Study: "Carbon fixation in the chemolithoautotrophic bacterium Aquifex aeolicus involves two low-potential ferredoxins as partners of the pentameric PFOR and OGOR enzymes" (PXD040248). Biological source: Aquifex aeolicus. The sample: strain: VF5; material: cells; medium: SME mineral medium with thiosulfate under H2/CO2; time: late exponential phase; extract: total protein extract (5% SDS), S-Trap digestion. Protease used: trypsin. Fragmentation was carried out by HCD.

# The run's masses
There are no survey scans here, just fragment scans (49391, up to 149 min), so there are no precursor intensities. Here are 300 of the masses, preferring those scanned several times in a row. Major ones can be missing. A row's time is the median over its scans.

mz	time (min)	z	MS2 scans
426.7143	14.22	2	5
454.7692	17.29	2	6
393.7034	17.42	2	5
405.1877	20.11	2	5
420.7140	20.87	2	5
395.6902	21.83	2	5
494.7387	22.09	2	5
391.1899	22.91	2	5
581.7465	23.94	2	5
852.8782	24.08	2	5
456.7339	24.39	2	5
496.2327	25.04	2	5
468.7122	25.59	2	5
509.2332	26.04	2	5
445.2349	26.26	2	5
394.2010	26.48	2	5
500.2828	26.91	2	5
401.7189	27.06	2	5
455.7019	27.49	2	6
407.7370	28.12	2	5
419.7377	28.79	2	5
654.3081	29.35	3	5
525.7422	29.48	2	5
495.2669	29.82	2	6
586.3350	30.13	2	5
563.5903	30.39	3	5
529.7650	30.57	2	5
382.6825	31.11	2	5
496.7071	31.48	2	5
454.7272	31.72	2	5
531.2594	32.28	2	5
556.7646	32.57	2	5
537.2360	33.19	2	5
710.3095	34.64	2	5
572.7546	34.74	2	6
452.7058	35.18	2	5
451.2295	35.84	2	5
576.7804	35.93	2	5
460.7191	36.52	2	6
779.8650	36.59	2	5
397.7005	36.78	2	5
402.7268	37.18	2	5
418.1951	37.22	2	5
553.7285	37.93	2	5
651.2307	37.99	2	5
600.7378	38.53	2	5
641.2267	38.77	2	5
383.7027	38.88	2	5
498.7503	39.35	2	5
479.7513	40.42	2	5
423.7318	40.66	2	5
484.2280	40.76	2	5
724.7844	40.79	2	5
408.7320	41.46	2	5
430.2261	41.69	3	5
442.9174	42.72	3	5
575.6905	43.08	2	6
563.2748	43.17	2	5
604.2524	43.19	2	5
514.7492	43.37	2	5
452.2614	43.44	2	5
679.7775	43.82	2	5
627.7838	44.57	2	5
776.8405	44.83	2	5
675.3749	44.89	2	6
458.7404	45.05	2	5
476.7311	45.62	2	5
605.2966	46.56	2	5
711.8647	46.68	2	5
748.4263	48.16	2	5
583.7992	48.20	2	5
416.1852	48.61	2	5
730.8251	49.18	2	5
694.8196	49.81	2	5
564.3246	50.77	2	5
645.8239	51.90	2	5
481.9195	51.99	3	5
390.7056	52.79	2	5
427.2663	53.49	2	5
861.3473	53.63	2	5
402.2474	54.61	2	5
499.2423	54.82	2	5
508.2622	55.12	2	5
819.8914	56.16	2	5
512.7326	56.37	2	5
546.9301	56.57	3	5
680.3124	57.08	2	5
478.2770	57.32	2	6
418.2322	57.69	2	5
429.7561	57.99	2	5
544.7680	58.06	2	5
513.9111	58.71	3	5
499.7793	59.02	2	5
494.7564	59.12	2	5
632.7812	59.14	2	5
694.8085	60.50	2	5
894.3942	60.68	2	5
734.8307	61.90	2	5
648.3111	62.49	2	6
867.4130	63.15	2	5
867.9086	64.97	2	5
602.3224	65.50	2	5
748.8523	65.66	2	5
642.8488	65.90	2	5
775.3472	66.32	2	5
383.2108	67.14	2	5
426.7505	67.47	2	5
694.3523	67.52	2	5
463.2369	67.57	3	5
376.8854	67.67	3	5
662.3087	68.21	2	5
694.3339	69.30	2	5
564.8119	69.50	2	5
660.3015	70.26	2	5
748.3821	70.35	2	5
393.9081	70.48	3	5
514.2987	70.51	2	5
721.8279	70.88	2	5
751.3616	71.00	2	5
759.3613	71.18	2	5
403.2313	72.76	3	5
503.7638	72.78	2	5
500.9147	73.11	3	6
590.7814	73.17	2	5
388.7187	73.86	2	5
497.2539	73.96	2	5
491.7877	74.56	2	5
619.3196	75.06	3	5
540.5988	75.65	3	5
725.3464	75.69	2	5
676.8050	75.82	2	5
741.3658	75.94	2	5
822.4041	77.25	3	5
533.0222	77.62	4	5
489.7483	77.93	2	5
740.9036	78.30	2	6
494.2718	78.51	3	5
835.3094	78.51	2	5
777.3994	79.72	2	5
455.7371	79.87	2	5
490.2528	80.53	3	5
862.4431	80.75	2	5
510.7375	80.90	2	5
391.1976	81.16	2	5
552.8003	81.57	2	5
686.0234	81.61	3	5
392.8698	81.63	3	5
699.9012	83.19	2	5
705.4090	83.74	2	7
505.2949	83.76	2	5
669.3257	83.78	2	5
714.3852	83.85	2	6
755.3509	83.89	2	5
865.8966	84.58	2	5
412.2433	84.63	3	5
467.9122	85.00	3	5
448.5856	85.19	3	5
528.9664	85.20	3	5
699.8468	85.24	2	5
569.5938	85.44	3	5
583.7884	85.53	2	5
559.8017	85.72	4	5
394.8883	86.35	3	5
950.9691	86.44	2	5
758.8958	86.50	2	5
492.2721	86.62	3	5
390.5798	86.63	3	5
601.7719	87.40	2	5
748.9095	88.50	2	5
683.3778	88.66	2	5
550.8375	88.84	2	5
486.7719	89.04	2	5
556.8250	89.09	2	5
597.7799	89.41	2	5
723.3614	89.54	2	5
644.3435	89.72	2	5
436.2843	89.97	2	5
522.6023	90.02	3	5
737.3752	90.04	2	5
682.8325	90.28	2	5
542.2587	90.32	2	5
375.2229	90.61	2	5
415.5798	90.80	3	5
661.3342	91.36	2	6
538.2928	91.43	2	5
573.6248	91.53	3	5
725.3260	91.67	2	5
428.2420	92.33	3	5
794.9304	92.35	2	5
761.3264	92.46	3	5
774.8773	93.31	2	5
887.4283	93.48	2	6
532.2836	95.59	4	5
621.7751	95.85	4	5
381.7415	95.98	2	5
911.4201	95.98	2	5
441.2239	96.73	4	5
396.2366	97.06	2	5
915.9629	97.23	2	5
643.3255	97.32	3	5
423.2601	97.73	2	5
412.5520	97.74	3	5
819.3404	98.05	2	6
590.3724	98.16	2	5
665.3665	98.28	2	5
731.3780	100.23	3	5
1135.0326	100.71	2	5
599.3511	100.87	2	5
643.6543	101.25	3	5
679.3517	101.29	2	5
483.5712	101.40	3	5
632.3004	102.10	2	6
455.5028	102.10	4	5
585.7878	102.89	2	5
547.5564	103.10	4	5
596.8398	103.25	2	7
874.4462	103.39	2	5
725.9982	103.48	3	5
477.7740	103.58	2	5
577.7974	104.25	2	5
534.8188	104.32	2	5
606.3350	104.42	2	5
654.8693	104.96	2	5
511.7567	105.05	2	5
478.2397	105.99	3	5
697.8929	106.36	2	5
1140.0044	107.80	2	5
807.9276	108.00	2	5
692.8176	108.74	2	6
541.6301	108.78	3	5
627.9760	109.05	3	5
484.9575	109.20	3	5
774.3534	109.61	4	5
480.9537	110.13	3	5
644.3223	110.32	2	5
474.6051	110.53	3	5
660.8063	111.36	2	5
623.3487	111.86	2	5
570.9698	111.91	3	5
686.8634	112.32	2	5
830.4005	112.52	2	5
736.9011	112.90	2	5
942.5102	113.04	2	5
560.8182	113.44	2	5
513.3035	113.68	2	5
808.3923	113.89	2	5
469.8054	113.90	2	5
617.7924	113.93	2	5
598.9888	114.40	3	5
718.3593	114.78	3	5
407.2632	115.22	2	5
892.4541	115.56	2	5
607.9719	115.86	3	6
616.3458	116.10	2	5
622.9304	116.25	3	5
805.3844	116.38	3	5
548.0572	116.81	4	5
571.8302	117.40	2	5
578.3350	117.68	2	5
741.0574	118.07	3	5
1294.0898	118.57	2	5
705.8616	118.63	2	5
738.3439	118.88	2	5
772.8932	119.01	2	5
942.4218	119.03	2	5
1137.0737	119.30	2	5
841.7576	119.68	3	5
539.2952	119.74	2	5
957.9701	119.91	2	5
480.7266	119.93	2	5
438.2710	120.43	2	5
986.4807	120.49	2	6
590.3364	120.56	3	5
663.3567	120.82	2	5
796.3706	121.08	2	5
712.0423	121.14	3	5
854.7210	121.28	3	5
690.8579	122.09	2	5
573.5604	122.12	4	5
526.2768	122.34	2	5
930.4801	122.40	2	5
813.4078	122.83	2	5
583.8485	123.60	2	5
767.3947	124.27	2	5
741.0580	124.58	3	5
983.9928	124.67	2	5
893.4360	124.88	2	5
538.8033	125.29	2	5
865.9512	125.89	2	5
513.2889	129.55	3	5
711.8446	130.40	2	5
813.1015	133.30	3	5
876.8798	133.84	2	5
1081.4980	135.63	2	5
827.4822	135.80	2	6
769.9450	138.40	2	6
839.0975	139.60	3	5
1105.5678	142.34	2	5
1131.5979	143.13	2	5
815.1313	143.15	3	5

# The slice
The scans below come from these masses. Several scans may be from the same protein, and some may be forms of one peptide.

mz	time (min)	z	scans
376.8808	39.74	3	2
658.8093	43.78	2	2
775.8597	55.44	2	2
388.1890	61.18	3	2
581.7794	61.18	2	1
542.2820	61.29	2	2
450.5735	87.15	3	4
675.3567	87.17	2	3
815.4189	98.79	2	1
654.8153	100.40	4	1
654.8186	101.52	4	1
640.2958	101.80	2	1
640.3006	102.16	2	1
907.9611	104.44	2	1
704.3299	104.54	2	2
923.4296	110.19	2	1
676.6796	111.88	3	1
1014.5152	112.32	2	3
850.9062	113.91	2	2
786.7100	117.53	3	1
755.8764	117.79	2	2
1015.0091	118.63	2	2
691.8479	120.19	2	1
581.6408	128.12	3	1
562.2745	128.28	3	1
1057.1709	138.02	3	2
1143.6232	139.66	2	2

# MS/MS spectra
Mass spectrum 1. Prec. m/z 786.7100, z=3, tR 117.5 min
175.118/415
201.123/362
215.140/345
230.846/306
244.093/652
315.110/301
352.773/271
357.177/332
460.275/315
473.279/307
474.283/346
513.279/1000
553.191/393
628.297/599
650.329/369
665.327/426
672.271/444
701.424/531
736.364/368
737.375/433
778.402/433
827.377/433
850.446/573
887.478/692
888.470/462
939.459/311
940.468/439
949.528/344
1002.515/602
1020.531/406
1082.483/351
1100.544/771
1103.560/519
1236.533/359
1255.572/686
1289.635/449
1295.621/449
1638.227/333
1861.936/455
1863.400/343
Sequence: GDALRPGC(cam)IEDATDDAQLAELK
Assignment confidence: 99%
Source protein: Phosphomethylpyrimidine synthase (thiC, O67259)
Assigned peaks: y4 at 460.275; y6 at 701.424; y8 at 887.478; y9 at 1002.515; y10 at 1103.560; y12 at 1289.635; b3 at 244.093; b4 at 357.177; b5 at 513.279; b8 at 827.377; b9 at 940.468; b12 at 1255.572; b12 2+ at 628.297; b7-NH3 at 650.329; int. PGC(cam) at 315.110; int. PGC(cam)IED at 672.271

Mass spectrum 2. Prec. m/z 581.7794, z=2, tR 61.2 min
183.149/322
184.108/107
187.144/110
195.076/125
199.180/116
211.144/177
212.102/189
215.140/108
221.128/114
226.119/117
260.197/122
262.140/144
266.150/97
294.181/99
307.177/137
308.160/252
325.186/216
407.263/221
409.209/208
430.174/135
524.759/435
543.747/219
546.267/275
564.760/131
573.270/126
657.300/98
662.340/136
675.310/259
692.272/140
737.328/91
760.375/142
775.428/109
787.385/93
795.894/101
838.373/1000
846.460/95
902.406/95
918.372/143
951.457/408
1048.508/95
Sequence: NPLYEHFDK
Assignment confidence: 99%
Source protein: Phosphomethylpyrimidine synthase (thiC, O67259)
Assigned peaks: y2 at 262.140; y3 at 409.209; y4 at 546.267; y5 at 675.310; y6 at 838.373; y7 at 951.457; y8 at 1048.508; y8 2+ at 524.759; b2 at 212.102; b3 at 325.186; y5-H2O at 657.300; b2-NH3 at 195.076; b3-H2O at 307.177; b3-NH3 at 308.160; b6-NH3 at 737.328; a2 at 184.108; p-NH3 2+ at 573.270; int. PL-CO at 183.149; int. PL at 211.144; int. YEH at 430.174

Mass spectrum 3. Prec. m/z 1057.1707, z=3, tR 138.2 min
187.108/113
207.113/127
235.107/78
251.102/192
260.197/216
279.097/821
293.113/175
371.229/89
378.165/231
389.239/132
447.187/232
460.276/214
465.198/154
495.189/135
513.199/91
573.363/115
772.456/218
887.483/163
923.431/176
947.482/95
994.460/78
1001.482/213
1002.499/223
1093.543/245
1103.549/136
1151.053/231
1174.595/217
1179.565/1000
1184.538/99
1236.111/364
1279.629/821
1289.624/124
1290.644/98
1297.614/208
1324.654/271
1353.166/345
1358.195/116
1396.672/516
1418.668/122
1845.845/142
Relative to scan 1, this peptide measures about 811.38 Da heavier. The peaks in common include that scan's y4, y8, y10 and y12. Shifted by that mass: scan 1's b5 to 1324.654 (b12 here).
Sequence: YDVSFSLGDALRPGC(cam)IEDATDDAQLAELK
Assignment confidence: 99%
Source protein: Phosphomethylpyrimidine synthase (thiC, O67259)
Assigned peaks: y2 at 260.197; y3 at 389.239; y4 at 460.276; y5 at 573.363; y7 at 772.456; y8 at 887.483; y10 at 1103.549; y11 at 1174.595; y12 at 1289.624; y13 at 1418.668; y17 at 1845.845; y17 2+ at 923.431; y18 2+ at 1001.482; y20 2+ at 1093.543; y21 2+ at 1151.053; y22 2+ at 1179.565; y23 2+ at 1236.111; y24 2+ at 1279.629; y25 2+ at 1353.166; y26 2+ at 1396.672; b2 at 279.097; b3 at 378.165; b4 at 465.198; b12 at 1324.654; y3-H2O at 371.229; b4-H2O at 447.187; a2 at 251.102; int. VS at 187.108; int. SF-CO at 207.113; int. SF at 235.107

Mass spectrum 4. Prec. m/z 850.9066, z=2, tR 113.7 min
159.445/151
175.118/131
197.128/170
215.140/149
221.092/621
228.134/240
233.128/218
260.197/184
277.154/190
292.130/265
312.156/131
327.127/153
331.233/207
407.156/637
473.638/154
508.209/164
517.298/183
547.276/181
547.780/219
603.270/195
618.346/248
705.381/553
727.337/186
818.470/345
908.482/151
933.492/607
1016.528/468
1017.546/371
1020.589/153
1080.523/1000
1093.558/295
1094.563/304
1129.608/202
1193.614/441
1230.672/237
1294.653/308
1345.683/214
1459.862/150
Sequence: YGADTIM(ox)DLSTGEAIK
Assignment confidence: 99%
Source protein: Phosphomethylpyrimidine synthase (thiC, O67259)
Assigned peaks: y2 at 260.197; y3 at 331.233; y5 at 517.298; y6 at 618.346; y7 at 705.381; y8 at 818.470; y9 at 933.492; y10 at 1080.523; y11 at 1193.614; y12 at 1294.653; b2 at 221.092; b3 at 292.130; b4 at 407.156; b5 at 508.209; y10-CH4SO at 1016.528; y11-CH4SO at 1129.608; y13-CH4SO at 1345.683; b6-H2O at 603.270; int. TI-H2O at 197.128; int. TI at 215.140

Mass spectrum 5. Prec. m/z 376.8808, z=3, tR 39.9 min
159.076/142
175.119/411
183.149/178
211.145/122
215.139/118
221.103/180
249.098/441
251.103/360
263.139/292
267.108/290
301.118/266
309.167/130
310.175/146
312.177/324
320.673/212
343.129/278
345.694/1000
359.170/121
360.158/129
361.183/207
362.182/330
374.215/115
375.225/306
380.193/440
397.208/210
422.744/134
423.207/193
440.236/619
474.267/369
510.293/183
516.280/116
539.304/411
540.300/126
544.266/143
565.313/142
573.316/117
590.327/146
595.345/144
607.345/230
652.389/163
Sequence: EHLPLVQHR
Assignment confidence: 99%
Source protein: Phosphomethylpyrimidine synthase (thiC, O67259)
Assigned peaks: y1 at 175.119; y2 at 312.177; y3 at 440.236; y4 at 539.304; y5 at 652.389; y6 2+ at 375.225; b2 at 267.108; b3 at 380.193; b5 at 590.327; y3-NH3 at 423.207; b2-H2O at 249.098; b3-H2O at 362.182; int. LP-CO at 183.149; int. LP at 211.145

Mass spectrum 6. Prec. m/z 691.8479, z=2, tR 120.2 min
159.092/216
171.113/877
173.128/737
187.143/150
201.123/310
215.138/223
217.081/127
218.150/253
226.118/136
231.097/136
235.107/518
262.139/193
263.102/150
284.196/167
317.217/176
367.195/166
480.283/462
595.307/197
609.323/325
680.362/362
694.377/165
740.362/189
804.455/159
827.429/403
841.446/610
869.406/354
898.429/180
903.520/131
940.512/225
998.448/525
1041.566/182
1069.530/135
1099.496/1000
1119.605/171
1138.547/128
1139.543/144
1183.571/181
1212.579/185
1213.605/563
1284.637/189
Sequence: GIITEEMEYVAK
Assignment confidence: 99%
Source protein: Phosphomethylpyrimidine synthase (thiC, O67259)
Assigned peaks: y2 at 218.150; y3 at 317.217; y4 at 480.283; y5 at 609.323; y6 at 740.362; y7 at 869.406; y8 at 998.448; y9 at 1099.496; y10 at 1212.579; b2 at 171.113; b3 at 284.196; y2-NH3 at 201.123; int. IT-CO at 187.143; int. IT at 215.138; int. TE at 231.097

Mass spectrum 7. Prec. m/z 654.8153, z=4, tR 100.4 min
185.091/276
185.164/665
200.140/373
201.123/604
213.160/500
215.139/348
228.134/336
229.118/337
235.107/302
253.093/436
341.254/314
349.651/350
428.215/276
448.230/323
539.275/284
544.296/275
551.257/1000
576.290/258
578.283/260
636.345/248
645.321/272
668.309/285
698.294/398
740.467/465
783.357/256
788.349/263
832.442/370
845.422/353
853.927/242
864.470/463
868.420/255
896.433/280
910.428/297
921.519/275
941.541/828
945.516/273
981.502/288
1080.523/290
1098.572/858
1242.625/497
Sequence: HDVQAM(ox)VEGPGHVPLHQVEFNMK isolated at M+1
Assignment confidence: 75%
Close rivals: another sequence or form, 25%
Source protein: Phosphomethylpyrimidine synthase (thiC, O67259), if the peptide is right
Assigned peaks: y5 at 668.309; y10 at 1242.625; b2 at 253.093; b5 at 551.257; b6 at 698.294; b6 2+ at 349.651

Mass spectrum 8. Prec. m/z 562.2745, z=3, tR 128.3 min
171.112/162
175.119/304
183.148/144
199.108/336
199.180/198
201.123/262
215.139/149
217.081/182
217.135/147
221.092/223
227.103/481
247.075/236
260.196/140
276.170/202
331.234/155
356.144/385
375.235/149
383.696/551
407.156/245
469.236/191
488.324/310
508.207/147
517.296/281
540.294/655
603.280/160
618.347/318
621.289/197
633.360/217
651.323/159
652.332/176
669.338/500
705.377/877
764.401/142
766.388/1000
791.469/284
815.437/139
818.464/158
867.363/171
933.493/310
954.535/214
Compared with scan 4, the neutral mass is about 16.00 Da lighter. Recurring here: that scan's b5, y2, y3, y5, y6, y7, y8 and y9.
Sequence: YGADTIMDLSTGEAIK
Assignment confidence: 99%
Source protein: Phosphomethylpyrimidine synthase (thiC, O67259)
Assigned peaks: y2 at 260.196; y3 at 331.234; y5 at 517.296; y6 at 618.347; y7 at 705.377; y8 at 818.464; y9 at 933.493; b2 at 221.092; b4 at 407.156; b5 at 508.207; b6 at 621.289; b8 at 867.363; b6-H2O at 603.280

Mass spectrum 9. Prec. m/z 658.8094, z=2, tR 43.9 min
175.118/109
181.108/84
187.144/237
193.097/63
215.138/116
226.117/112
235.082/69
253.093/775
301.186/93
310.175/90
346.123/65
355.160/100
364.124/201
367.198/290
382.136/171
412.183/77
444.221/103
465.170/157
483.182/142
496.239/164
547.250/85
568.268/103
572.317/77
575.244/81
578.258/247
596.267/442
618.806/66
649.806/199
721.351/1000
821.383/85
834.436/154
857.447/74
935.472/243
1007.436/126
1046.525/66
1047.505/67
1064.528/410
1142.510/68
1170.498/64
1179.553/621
Sequence: HDETLPQEGYK
Assignment confidence: 99%
Source protein: Phosphomethylpyrimidine synthase (thiC, O67259)
Assigned peaks: y2 at 310.175; y3 at 367.198; y4 at 496.239; y6 at 721.351; y7 at 834.436; y9 at 1064.528; y10 at 1179.553; b2 at 253.093; b3 at 382.136; b4 at 483.182; b5 at 596.267; b7 at 821.383; b9 at 1007.436; b10 at 1170.498; y9-H2O at 1046.525; y9-NH3 at 1047.505; b2-H2O at 235.082; b3-H2O at 364.124; b4-H2O at 465.170; b5-H2O at 578.258; a5 at 568.268; a10 at 1142.510; p-H2O 2+ at 649.806; int. TL-CO at 187.144; int. TL at 215.138; int. PQ at 226.117; int. DET at 346.123; int. PQE at 355.160; int. PQEG at 412.183; int. PQEGY at 575.244

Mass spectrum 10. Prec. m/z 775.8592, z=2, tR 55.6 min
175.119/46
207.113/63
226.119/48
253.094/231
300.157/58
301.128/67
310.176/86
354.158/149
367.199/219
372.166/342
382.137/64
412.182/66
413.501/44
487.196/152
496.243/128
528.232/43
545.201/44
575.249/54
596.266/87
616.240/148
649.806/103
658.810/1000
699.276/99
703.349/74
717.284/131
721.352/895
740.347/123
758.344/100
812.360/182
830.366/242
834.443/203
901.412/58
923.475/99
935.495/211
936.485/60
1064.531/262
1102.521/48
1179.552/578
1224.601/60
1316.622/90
Against scan 9, this peptide measures about 234.10 Da heavier. Shared peaks include that scan's y2, y3, y4, y6, y7, y9 and y10. Shifted by that mass: scan 9's b2 to 487.196 (b4 here), b3 to 616.240 (b5 here), b4 to 717.284 (b6 here), b5 to 830.366 (b7 here).
Sequence: AYHDETLPQEGYK
Assignment confidence: 99%
Source protein: Phosphomethylpyrimidine synthase (thiC, O67259)
Assigned peaks: y2 at 310.176; y3 at 367.199; y4 at 496.243; y6 at 721.352; y7 at 834.443; y8 at 935.495; y9 at 1064.531; y10 at 1179.552; y11 at 1316.622; y11 2+ at 658.810; y12 2+ at 740.347; b3 at 372.166; b4 at 487.196; b5 at 616.240; b6 at 717.284; b7 at 830.366; y6-H2O at 703.349; y11-H2O 2+ at 649.806; b3-H2O at 354.158; b6-H2O at 699.276; b7-H2O at 812.360; a2 at 207.113; int. PQ at 226.119; int. HD at 253.094; int. YH at 301.128; int. HDE at 382.137; int. PQEG at 412.182; int. YHDE at 545.201; int. PQEGY at 575.249

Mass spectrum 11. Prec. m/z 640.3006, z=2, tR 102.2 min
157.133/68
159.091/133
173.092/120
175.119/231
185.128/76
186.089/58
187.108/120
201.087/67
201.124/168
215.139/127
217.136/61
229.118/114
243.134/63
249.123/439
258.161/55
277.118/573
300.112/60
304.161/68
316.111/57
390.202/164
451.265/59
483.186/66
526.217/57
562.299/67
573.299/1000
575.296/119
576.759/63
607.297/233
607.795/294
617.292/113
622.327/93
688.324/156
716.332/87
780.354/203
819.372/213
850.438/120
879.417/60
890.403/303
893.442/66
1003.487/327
Sequence: FELAMDPETAR
Assignment confidence: 99%
Source protein: Phosphomethylpyrimidine synthase (thiC, O67259)
Assigned peaks: y1 at 175.119; y5 at 573.299; y6 at 688.324; y7 at 819.372; y8 at 890.403; y9 at 1003.487; b2 at 277.118; b3 at 390.202; a2 at 249.123; int. LA-CO at 157.133; int. TA at 173.092; int. LA at 185.128; int. EL-CO at 215.139; int. EL at 243.134

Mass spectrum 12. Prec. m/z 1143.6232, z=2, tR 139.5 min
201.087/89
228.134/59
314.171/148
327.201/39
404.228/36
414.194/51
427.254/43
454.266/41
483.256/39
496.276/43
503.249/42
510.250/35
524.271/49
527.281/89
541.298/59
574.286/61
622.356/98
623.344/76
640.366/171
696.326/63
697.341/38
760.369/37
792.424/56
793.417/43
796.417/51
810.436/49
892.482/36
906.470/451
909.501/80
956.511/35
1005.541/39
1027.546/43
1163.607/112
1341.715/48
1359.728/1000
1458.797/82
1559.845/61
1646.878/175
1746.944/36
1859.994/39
Sequence: EAIINVSTVPVGTVPIYEAWK
Assignment confidence: 99%
Source protein: Phosphomethylpyrimidine synthase (thiC, O67259)
Assigned peaks: y3 at 404.228; y7 at 906.470; y8 at 1005.541; y10 at 1163.607; y12 at 1359.728; y13 at 1458.797; y14 at 1559.845; y15 at 1646.878; y17 at 1859.994; b2 at 201.087; b3 at 314.171; b4 at 427.254; b5 at 541.298; b6 at 640.366; y12-H2O at 1341.715; b5-NH3 at 524.271; b6-H2O at 622.356; b6-NH3 at 623.344; b8-H2O at 810.436; b9-H2O at 909.501; int. IN at 228.134; int. INV at 327.201; int. PVGTV at 454.266; int. PIYE at 503.249; int. PIYEA at 574.286; int. PIYEAW at 760.369

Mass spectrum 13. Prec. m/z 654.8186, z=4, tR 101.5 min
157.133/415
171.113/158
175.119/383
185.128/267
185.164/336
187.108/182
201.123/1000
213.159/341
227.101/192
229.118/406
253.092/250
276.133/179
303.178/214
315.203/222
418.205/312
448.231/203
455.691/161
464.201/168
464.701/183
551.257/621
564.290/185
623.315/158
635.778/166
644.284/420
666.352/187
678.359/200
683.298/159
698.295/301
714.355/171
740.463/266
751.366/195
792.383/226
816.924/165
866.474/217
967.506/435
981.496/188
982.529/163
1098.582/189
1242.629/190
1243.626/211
Sequence: HDVQAM(ox)VEGPGHVPLHQVEFNMK isolated at M+1
Assignment confidence: 65%
Close rivals: another sequence or form, 35%
Source protein: Phosphomethylpyrimidine synthase (thiC, O67259), if the peptide is right
Assigned peaks: y10 at 1242.629; y14 2+ at 816.924; b2 at 253.092; b5 at 551.257; b5 2+ at 276.133; b6 at 698.295; b15 2+ at 792.383; y9-H2O 2+ at 564.290; y10 M+1 at 1243.626

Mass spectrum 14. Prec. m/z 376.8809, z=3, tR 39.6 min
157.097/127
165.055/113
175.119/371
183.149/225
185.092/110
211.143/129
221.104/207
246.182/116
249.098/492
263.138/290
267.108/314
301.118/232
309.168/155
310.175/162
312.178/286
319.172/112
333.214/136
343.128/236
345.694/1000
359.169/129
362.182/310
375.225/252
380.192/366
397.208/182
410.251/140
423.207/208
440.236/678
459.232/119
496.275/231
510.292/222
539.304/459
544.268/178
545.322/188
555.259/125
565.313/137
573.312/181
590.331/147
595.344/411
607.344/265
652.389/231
The same precursor as scan 5 and at about the same time. Shared peaks include scan 5's b3, b5, y1, y2, y3, y4, y5 and y6 2+.
Sequence: EHLPLVQHR
Assignment confidence: 99%
Source protein: Phosphomethylpyrimidine synthase (thiC, O67259)
Assigned peaks: y1 at 175.119; y2 at 312.178; y3 at 440.236; y4 at 539.304; y5 at 652.389; y6 2+ at 375.225; b2 at 267.108; b3 at 380.192; b5 at 590.331; y3-NH3 at 423.207; b2-H2O at 249.098; b3-H2O at 362.182; b4-H2O at 459.232; int. LP-CO at 183.149; int. LP at 211.143

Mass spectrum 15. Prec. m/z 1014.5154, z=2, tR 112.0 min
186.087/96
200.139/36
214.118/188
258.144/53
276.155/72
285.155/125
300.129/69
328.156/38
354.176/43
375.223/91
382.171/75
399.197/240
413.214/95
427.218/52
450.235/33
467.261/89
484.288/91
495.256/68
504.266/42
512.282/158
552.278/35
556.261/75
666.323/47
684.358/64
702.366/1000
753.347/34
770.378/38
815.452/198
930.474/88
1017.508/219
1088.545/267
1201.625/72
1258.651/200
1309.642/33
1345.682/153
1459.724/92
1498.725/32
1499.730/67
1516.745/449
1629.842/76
Sequence: VNANIGNSGLASDIPTEVEK
Assignment confidence: 99%
Source protein: Phosphomethylpyrimidine synthase (thiC, O67259)
Assigned peaks: y2 at 276.155; y3 at 375.223; y4 at 504.266; y6 at 702.366; y7 at 815.452; y8 at 930.474; y9 at 1017.508; y10 at 1088.545; y11 at 1201.625; y12 at 1258.651; y13 at 1345.682; y14 at 1459.724; y15 at 1516.745; y16 at 1629.842; b2 at 214.118; b3 at 285.155; b4 at 399.197; b5 at 512.282; b8 at 770.378; y2-H2O at 258.144; y6-H2O at 684.358; y15-H2O at 1498.725; y15-NH3 at 1499.730; b4-NH3 at 382.171; b5-NH3 at 495.256; b6-NH3 at 552.278; b7-NH3 at 666.323; b8-NH3 at 753.347; b14-NH3 at 1309.642; a5 at 484.288; int. NA at 186.087; int. NAN at 300.129; int. NANI at 413.214; int. DIPT at 427.218; int. PTEVE at 556.261

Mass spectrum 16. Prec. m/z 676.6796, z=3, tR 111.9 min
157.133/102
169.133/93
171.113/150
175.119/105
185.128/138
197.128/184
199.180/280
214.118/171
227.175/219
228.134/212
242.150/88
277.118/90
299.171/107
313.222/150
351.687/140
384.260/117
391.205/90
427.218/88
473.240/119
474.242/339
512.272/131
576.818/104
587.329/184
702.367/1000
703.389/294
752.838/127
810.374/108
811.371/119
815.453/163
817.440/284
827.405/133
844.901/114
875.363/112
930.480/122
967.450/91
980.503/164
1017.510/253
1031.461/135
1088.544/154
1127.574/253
Same neutral mass as scan 15, at another charge and at about the same time. Recurring here: that scan's b2, y6, y7, y8, y9 and y10.
Sequence: VNANIGNSGLASDIPTEVEK
Assignment confidence: 90%
Source protein: Phosphomethylpyrimidine synthase (thiC, O67259)
Assigned peaks: y6 at 702.367; y6 2+ at 351.687; y7 at 815.453; y8 at 930.480; y9 at 1017.510; y10 at 1088.544; b2 at 214.118; b9 at 827.405; b9-NH3 at 810.374; int. GLA at 242.150; int. ANI at 299.171; int. DIPT at 427.218

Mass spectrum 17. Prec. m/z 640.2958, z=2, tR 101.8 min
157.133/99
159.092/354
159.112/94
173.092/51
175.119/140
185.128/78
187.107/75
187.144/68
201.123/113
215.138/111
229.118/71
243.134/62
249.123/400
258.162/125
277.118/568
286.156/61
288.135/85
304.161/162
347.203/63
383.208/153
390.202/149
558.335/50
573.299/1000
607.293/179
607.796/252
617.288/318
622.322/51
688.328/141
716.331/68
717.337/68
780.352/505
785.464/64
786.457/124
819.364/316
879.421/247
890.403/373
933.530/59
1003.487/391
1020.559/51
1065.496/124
The same precursor as scan 11 and at about the same time. The peaks in common include that scan's b2, b3, y1, y5, y6, y7, y8 and y9.
Sequence: FELAMDPETAR
Assignment confidence: 90%
Source protein: Phosphomethylpyrimidine synthase (thiC, O67259)
Assigned peaks: y1 at 175.119; y3 at 347.203; y5 at 573.299; y6 at 688.328; y7 at 819.364; y8 at 890.403; y9 at 1003.487; b2 at 277.118; b3 at 390.202; a2 at 249.123; int. LA-CO at 157.133; int. TA at 173.092; int. LA at 185.128; int. EL-CO at 215.138; int. EL at 243.134

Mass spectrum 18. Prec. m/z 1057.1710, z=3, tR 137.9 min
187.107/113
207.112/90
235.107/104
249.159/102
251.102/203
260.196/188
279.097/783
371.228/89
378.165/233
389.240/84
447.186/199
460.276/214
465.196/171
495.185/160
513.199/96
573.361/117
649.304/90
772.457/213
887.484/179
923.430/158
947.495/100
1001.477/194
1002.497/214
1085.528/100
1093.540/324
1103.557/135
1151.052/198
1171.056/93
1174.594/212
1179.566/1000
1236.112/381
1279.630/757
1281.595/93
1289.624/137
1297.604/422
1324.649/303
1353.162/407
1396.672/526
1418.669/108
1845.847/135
Same precursor as scan 3 and at about the same time. The peaks in common include scan 3's y18 2+, y20 2+, y21 2+, y22 2+, y23 2+, y24 2+, y25 2+ and y26 2+.
Sequence: YDVSFSLGDALRPGC(cam)IEDATDDAQLAELK
Assignment confidence: 99%
Source protein: Phosphomethylpyrimidine synthase (thiC, O67259)
Assigned peaks: y2 at 260.196; y3 at 389.240; y4 at 460.276; y5 at 573.361; y7 at 772.457; y8 at 887.484; y9 at 1002.497; y10 at 1103.557; y11 at 1174.594; y12 at 1289.624; y13 at 1418.669; y17 at 1845.847; y17 2+ at 923.430; y18 2+ at 1001.477; y20 2+ at 1093.540; y21 2+ at 1151.052; y22 2+ at 1179.566; y23 2+ at 1236.112; y24 2+ at 1279.630; y25 2+ at 1353.162; y26 2+ at 1396.672; b2 at 279.097; b3 at 378.165; b4 at 465.196; b12 at 1324.649; y3-H2O at 371.228; y22-NH3 2+ at 1171.056; b4-H2O at 447.186; a2 at 251.102; int. VS at 187.107; int. SF-CO at 207.112; int. SF at 235.107

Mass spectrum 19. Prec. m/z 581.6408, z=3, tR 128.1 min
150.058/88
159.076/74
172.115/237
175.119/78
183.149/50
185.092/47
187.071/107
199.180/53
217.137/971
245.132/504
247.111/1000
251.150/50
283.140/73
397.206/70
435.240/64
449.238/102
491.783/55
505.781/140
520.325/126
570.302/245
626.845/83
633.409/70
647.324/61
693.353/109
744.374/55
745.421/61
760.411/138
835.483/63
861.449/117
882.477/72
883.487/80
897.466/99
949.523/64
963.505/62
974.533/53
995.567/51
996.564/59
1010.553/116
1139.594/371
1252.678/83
Sequence: MIIPANINHLHLEPM
Assignment confidence: 80%
Close rivals: another sequence or form, 20%
Source protein: Phosphomethylpyrimidine synthase (thiC, O67259), if the peptide is right
Assigned peaks: y1 at 150.058; y2 at 247.111; y12 2+ at 693.353; b2 at 245.132; a2 at 217.137; int. HL at 251.150; int. PAN at 283.140; int. PANINH at 647.324

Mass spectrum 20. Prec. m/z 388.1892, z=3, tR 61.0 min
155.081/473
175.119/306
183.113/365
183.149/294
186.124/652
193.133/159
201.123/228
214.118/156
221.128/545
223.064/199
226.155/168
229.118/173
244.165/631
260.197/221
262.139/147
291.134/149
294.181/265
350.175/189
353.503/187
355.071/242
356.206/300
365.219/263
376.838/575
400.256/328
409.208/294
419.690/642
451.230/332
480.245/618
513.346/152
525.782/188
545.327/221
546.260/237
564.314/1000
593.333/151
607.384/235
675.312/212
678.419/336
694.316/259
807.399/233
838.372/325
The same neutral mass as scan 2, at another charge and at about the same time. The peaks in common include that scan's y2, y3, y5 and y6.
Sequence: NPLYEHFDK
Assignment confidence: 85%
Close rivals: another sequence or form, 15%
Source protein: Phosphomethylpyrimidine synthase (thiC, O67259)
Assigned peaks: y2 at 262.139; y3 at 409.208; y5 at 675.312; y6 at 838.372; y6 2+ at 419.690; y8 3+ at 350.175

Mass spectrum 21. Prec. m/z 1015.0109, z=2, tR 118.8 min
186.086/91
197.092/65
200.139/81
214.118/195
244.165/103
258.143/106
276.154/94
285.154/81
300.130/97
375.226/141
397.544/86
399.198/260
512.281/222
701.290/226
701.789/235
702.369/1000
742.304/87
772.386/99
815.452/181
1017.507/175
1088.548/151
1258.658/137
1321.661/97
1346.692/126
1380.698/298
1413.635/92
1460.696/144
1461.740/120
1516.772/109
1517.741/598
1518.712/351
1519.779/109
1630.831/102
Relative to scan 16, the neutral mass is about 0.99 Da heavier. The peaks in common include that scan's b2, y6, y7, y9 and y10.
Sequence: VNANIGN(deam)SGLASDIPTEVEK
Assignment confidence: 95%
Source protein: Phosphomethylpyrimidine synthase (thiC, O67259)
Assigned peaks: y2 at 276.154; y3 at 375.226; y6 at 702.369; y7 at 815.452; y9 at 1017.507; y10 at 1088.548; y12 at 1258.658; y14 at 1460.696; y15 at 1517.741; y16 at 1630.831; b2 at 214.118; b3 at 285.154; b4 at 399.198; b5 at 512.281; y2-H2O at 258.143; b2-NH3 at 197.092; int. NA at 186.086; int. NAN at 300.130

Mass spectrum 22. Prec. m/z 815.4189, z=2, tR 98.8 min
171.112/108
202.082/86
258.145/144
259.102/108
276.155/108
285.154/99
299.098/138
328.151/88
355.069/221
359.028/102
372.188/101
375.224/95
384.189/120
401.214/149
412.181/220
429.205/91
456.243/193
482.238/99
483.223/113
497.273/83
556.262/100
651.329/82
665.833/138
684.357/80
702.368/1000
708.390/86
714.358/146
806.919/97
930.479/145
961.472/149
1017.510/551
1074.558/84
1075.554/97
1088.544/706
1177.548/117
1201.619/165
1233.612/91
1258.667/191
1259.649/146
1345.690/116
Compared with scan 15, the neutral mass is about 398.19 Da lighter. The peaks in common include scan 15's y3, y6, y8, y9, y10, y11, y12 and y13. Shifted by that mass: that scan's b8 to 372.188 (b4 here).
Sequence: IGNSGLASDIPTEVEK
Assignment confidence: 99%
Source protein: Phosphomethylpyrimidine synthase (thiC, O67259)
Assigned peaks: y2 at 276.155; y3 at 375.224; y6 at 702.368; y8 at 930.479; y9 at 1017.510; y10 at 1088.544; y11 at 1201.619; y12 at 1258.667; y13 at 1345.690; b2 at 171.112; b3 at 285.154; b4 at 372.188; b5 at 429.205; y2-H2O at 258.145; y6-H2O at 684.357; b5-NH3 at 412.181; a5 at 401.214; p-NH3 2+ at 806.919; int. NS at 202.082; int. GNS at 259.102; int. PTE at 328.151; int. PTEVE at 556.262

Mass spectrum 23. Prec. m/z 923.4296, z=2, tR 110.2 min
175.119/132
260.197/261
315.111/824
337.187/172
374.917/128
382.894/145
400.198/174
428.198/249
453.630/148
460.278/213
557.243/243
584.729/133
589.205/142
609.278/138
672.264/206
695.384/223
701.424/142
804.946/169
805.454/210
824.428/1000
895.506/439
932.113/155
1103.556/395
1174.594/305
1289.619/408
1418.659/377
Relative to scan 1, the neutral mass is about 512.26 Da lighter. Recurring here: scan 1's y4, y6, y10 and y12. Shifted by that mass: that scan's b8 to 315.111 (b3 here), b9 to 428.198 (b4 here).
Sequence: PGC(cam)IEDATDDAQLAELK
Assignment confidence: 99%
Source protein: Phosphomethylpyrimidine synthase (thiC, O67259)
Assigned peaks: y2 at 260.197; y4 at 460.278; y6 at 701.424; y10 at 1103.556; y11 at 1174.594; y12 at 1289.619; y13 at 1418.659; b3 at 315.111; b4 at 428.198; b5 at 557.243; b6 at 672.264; a4 at 400.198

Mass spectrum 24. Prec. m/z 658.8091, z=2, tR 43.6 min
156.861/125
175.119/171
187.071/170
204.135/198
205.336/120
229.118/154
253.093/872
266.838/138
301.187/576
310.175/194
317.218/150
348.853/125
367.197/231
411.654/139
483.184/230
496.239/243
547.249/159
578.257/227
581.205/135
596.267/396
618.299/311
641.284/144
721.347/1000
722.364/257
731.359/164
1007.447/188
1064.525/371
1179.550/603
The same precursor as scan 9 and at about the same time. Recurring here: that scan's b5, b9, y2, y3, y4, y6, y9 and y10.
Sequence: HDETLPQEGYK
Assignment confidence: 99%
Source protein: Phosphomethylpyrimidine synthase (thiC, O67259)
Assigned peaks: y2 at 310.175; y3 at 367.197; y4 at 496.239; y6 at 721.347; y9 at 1064.525; y10 at 1179.550; b2 at 253.093; b4 at 483.184; b5 at 596.267; b9 at 1007.447; b5-H2O at 578.257; int. EG at 187.071

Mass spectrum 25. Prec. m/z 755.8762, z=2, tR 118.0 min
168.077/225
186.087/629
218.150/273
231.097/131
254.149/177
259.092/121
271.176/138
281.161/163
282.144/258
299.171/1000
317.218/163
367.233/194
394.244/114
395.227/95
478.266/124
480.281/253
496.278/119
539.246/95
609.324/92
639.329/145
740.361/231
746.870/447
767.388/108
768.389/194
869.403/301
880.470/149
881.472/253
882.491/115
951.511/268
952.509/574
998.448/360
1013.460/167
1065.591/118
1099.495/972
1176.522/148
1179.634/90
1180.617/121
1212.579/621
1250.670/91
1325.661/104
Against scan 6, the neutral mass is about 128.06 Da heavier. Shared peaks include scan 6's y3, y4, y5, y6, y7, y8, y9 and y10. Moved by the same mass: that scan's b2 to 299.171 (b3 here).
Sequence: QGIITEEMEYVAK
Assignment confidence: 99%
Source protein: Phosphomethylpyrimidine synthase (thiC, O67259)
Assigned peaks: y2 at 218.150; y3 at 317.218; y4 at 480.281; y5 at 609.324; y6 at 740.361; y7 at 869.403; y8 at 998.448; y9 at 1099.495; y10 at 1212.579; y11 at 1325.661; b2 at 186.087; b3 at 299.171; b2-H2O at 168.077; b3-H2O at 281.161; b3-NH3 at 282.144; b4-H2O at 394.244; b4-NH3 at 395.227; b5-NH3 at 496.278; b9-H2O at 1013.460; b10-H2O at 1176.522; a3 at 271.176; p-H2O 2+ at 746.870; int. TE at 231.097; int. EE at 259.092

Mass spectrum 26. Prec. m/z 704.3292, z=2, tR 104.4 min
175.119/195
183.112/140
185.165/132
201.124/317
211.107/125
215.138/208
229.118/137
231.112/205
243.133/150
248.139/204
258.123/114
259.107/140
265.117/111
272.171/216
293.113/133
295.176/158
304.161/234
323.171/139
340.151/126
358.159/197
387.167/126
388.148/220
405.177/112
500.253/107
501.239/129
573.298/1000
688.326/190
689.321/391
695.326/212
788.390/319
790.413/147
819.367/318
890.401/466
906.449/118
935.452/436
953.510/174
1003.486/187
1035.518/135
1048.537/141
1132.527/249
Against scan 11, this peptide measures about 128.06 Da heavier. Shared peaks include scan 11's y1, y5, y6, y7, y8 and y9. Shifted by that mass: that scan's b2 to 405.177 (b3 here).
Sequence: QFELAMDPETAR
Assignment confidence: 99%
Source protein: Phosphomethylpyrimidine synthase (thiC, O67259)
Assigned peaks: y1 at 175.119; y5 at 573.298; y6 at 688.326; y7 at 819.367; y8 at 890.401; y9 at 1003.486; y10 at 1132.527; b3 at 405.177; b2-H2O at 258.123; b2-NH3 at 259.107; b3-H2O at 387.167; b3-NH3 at 388.148; b4-H2O at 500.253; b4-NH3 at 501.239; a2 at 248.139; p-H2O 2+ at 695.326; int. EL-CO at 215.138; int. EL at 243.133
Likely also present: EVEIFVGNVDER (2+, m/z 703.35): b2 at 229.118; y2 at 304.161; b3 at 358.159; y6 at 689.321; y7 at 788.390; y8 at 935.452; y9 at 1048.537

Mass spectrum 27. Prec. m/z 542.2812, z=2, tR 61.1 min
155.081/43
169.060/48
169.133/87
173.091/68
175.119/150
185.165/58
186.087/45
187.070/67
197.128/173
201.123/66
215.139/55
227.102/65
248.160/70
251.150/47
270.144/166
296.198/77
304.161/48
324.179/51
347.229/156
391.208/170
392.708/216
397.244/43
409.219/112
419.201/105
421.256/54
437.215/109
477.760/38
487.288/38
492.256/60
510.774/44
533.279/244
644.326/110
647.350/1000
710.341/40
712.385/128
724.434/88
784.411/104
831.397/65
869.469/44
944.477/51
Sequence: EGLHPEFVR
Assignment confidence: 99%
Source protein: Phosphomethylpyrimidine synthase (thiC, O67259)
Assigned peaks: y1 at 175.119; y3 at 421.256; y5 at 647.350; y5 2+ at 324.179; y6 at 784.411; y6 2+ at 392.708; y8 2+ at 477.760; b2 at 187.070; b4 at 437.215; b2-H2O at 169.060; b4-H2O at 419.201; a4 at 409.219; p-H2O 2+ at 533.279; int. PE at 227.102; int. LH at 251.150

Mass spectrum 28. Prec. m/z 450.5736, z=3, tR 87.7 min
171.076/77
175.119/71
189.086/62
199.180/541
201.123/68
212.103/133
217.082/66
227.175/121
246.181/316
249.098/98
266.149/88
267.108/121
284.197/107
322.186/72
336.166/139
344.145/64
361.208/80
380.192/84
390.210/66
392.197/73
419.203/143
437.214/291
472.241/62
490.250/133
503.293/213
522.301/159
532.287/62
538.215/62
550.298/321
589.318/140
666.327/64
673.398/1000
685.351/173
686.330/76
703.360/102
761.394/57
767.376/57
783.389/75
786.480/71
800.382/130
Sequence: EHLGLPNVEDVK
Assignment confidence: 99%
Source protein: Phosphomethylpyrimidine synthase (thiC, O67259)
Assigned peaks: y2 at 246.181; y3 at 361.208; y4 at 490.250; y5 at 589.318; y6 at 703.360; b2 at 267.108; b3 at 380.192; b4 at 437.214; b5 at 550.298; b7 at 761.394; y4-H2O at 472.241; y6-H2O at 685.351; y6-NH3 at 686.330; y7-NH3 at 783.389; y7-NH3 2+ at 392.197; b2-H2O at 249.098; b4-H2O at 419.203; b5-H2O at 532.287; a5 at 522.301; int. PN at 212.103; int. VED at 344.145
Likely also present: LIGILTNR (2+, m/z 450.29): y1 at 175.119; b2 at 227.175; b3 at 284.197; y3 at 390.210; y4 at 503.293; y6 at 673.398; y7 at 786.480

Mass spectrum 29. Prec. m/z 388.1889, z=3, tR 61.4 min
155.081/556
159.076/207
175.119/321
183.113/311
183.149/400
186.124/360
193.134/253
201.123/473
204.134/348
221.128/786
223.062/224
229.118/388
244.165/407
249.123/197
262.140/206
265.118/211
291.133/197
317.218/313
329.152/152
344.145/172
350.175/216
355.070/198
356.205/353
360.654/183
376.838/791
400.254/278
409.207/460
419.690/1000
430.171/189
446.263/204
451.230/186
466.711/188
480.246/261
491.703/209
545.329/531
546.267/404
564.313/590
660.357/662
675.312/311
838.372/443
The same neutral mass as scan 2, in a different charge state and at about the same time. The peaks in common include that scan's y2, y3, y4, y5 and y6.
Sequence: NPLYEHFDK
Assignment confidence: 99%
Source protein: Phosphomethylpyrimidine synthase (thiC, O67259)
Assigned peaks: y2 at 262.140; y3 at 409.207; y4 at 546.267; y5 at 675.312; y6 at 838.372; y6 2+ at 419.690; y8 3+ at 350.175; y5-H2O 2+ at 329.152; int. YEH at 430.171

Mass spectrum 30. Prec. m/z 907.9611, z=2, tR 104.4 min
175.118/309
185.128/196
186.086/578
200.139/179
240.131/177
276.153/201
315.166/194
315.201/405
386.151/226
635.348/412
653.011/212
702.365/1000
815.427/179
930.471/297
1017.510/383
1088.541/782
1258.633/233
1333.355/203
Compared with scan 22, the neutral mass is about 185.08 Da heavier. The peaks in common include scan 22's y2, y6, y8, y9 and y10.
Sequence: ANIGNSGLASDIPTEVEK
Assignment confidence: 90%
Source protein: Phosphomethylpyrimidine synthase (thiC, O67259)
Assigned peaks: y2 at 276.153; y6 at 702.365; y8 at 930.471; y9 at 1017.510; y10 at 1088.541; y12 at 1258.633; y16 2+ at 815.427; b2 at 186.086; int. LA at 185.128

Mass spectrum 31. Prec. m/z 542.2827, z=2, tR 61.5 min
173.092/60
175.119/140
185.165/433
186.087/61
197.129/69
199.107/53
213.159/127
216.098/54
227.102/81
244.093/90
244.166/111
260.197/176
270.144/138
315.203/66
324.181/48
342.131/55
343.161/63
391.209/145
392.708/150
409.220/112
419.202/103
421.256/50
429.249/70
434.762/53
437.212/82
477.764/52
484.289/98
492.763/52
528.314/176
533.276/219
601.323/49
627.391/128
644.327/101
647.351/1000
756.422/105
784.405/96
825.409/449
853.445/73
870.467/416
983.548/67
Same precursor as scan 27 and at about the same time. The peaks in common include that scan's b4, y1, y3, y5, y5 2+, y6, y6 2+ and y8 2+.
Sequence: EGLHPEFVR
Assignment confidence: 99%
Source protein: Phosphomethylpyrimidine synthase (thiC, O67259)
Assigned peaks: y1 at 175.119; y3 at 421.256; y5 at 647.351; y5 2+ at 324.181; y6 at 784.405; y6 2+ at 392.708; y8 2+ at 477.764; b4 at 437.212; b4-H2O at 419.202; a4 at 409.220; p-H2O 2+ at 533.276
Likely also present: VLNEVVNAPK (2+, m/z 541.81): b2 at 213.159; y2 at 244.166; y3 at 315.203; y4 at 429.249; y5 at 528.314; y7 at 756.422; y8 at 870.467; y9 at 983.548

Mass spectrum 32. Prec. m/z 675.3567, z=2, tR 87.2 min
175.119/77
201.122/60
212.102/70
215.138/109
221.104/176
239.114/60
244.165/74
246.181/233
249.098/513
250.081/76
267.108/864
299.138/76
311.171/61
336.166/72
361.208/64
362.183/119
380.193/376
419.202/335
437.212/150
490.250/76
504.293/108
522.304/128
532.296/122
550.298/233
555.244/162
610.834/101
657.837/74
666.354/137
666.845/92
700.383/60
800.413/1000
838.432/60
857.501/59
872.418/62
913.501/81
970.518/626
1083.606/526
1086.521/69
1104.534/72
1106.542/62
Same neutral mass as scan 28, in a different charge state and at about the same time. Recurring here: that scan's b2, b3, b4, b5, y2, y3 and y4.
Sequence: EHLGLPNVEDVK
Assignment confidence: 99%
Source protein: Phosphomethylpyrimidine synthase (thiC, O67259)
Assigned peaks: y2 at 246.181; y3 at 361.208; y4 at 490.250; y7 at 800.413; y8 at 913.501; y9 at 970.518; y10 at 1083.606; y11 2+ at 610.834; b2 at 267.108; b3 at 380.193; b4 at 437.212; b5 at 550.298; b10 at 1104.534; b2-H2O at 249.098; b3-H2O at 362.183; b4-H2O at 419.202; b10-H2O at 1086.521; a2 at 239.114; a5 at 522.304; p-H2O 2+ at 666.354; p-NH3 2+ at 666.845; int. PN at 212.102; int. PNV at 311.171; int. PNVED at 555.244

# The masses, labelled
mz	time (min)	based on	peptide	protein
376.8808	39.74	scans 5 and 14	EHLPLVQHR	thiC
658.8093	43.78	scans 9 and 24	HDETLPQEGYK	thiC
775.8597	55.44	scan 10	AYHDETLPQEGYK	thiC
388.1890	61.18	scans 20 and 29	NPLYEHFDK	thiC
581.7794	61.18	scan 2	NPLYEHFDK	thiC
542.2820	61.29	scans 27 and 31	EGLHPEFVR	thiC
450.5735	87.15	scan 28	EHLGLPNVEDVK	thiC
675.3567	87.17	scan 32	EHLGLPNVEDVK	thiC
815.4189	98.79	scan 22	IGNSGLASDIPTEVEK	thiC
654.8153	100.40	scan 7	HDVQAM(ox)VEGPGHVPLHQVEFNMK isolated at M+1 (uncertain)	thiC, if the peptide is right
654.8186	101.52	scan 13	HDVQAM(ox)VEGPGHVPLHQVEFNMK isolated at M+1 (uncertain)	thiC, if the peptide is right
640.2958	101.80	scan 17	FELAMDPETAR	thiC
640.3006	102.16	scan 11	FELAMDPETAR	thiC
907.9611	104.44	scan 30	ANIGNSGLASDIPTEVEK	thiC
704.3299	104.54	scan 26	QFELAMDPETAR	thiC
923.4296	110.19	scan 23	PGC(cam)IEDATDDAQLAELK	thiC
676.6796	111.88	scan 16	VNANIGNSGLASDIPTEVEK	thiC
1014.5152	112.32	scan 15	VNANIGNSGLASDIPTEVEK	thiC
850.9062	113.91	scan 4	YGADTIM(ox)DLSTGEAIK	thiC
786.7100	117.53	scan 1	GDALRPGC(cam)IEDATDDAQLAELK	thiC
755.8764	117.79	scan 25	QGIITEEMEYVAK	thiC
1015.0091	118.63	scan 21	VNANIGN(deam)SGLASDIPTEVEK	thiC
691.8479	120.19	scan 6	GIITEEMEYVAK	thiC
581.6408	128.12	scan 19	MIIPANINHLHLEPM (uncertain)	thiC, if the peptide is right
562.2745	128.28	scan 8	YGADTIMDLSTGEAIK	thiC
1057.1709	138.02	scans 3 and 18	YDVSFSLGDALRPGC(cam)IEDATDDAQLAELK	thiC
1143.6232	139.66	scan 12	EAIINVSTVPVGTVPIYEAWK	thiC

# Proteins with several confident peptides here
- Scans 1, 2, 3, 4, 5, 6, 8, 9, 10, 11, 12, 14, 15, 16, 17, 18, 20, 21, 22, 23, 24, 25, 26, 27, 28, 29, 30, 31 and 32: 18 peptides of Phosphomethylpyrimidine synthase (thiC, O67259). These scans cover residues 24-36, 38-46, 78-97, 104-119, 123-143, 181-189, 212-220, 228-256, 342-353 and 394-418 of its 457 residues. Scans 7, 13 and 19 may belong here too.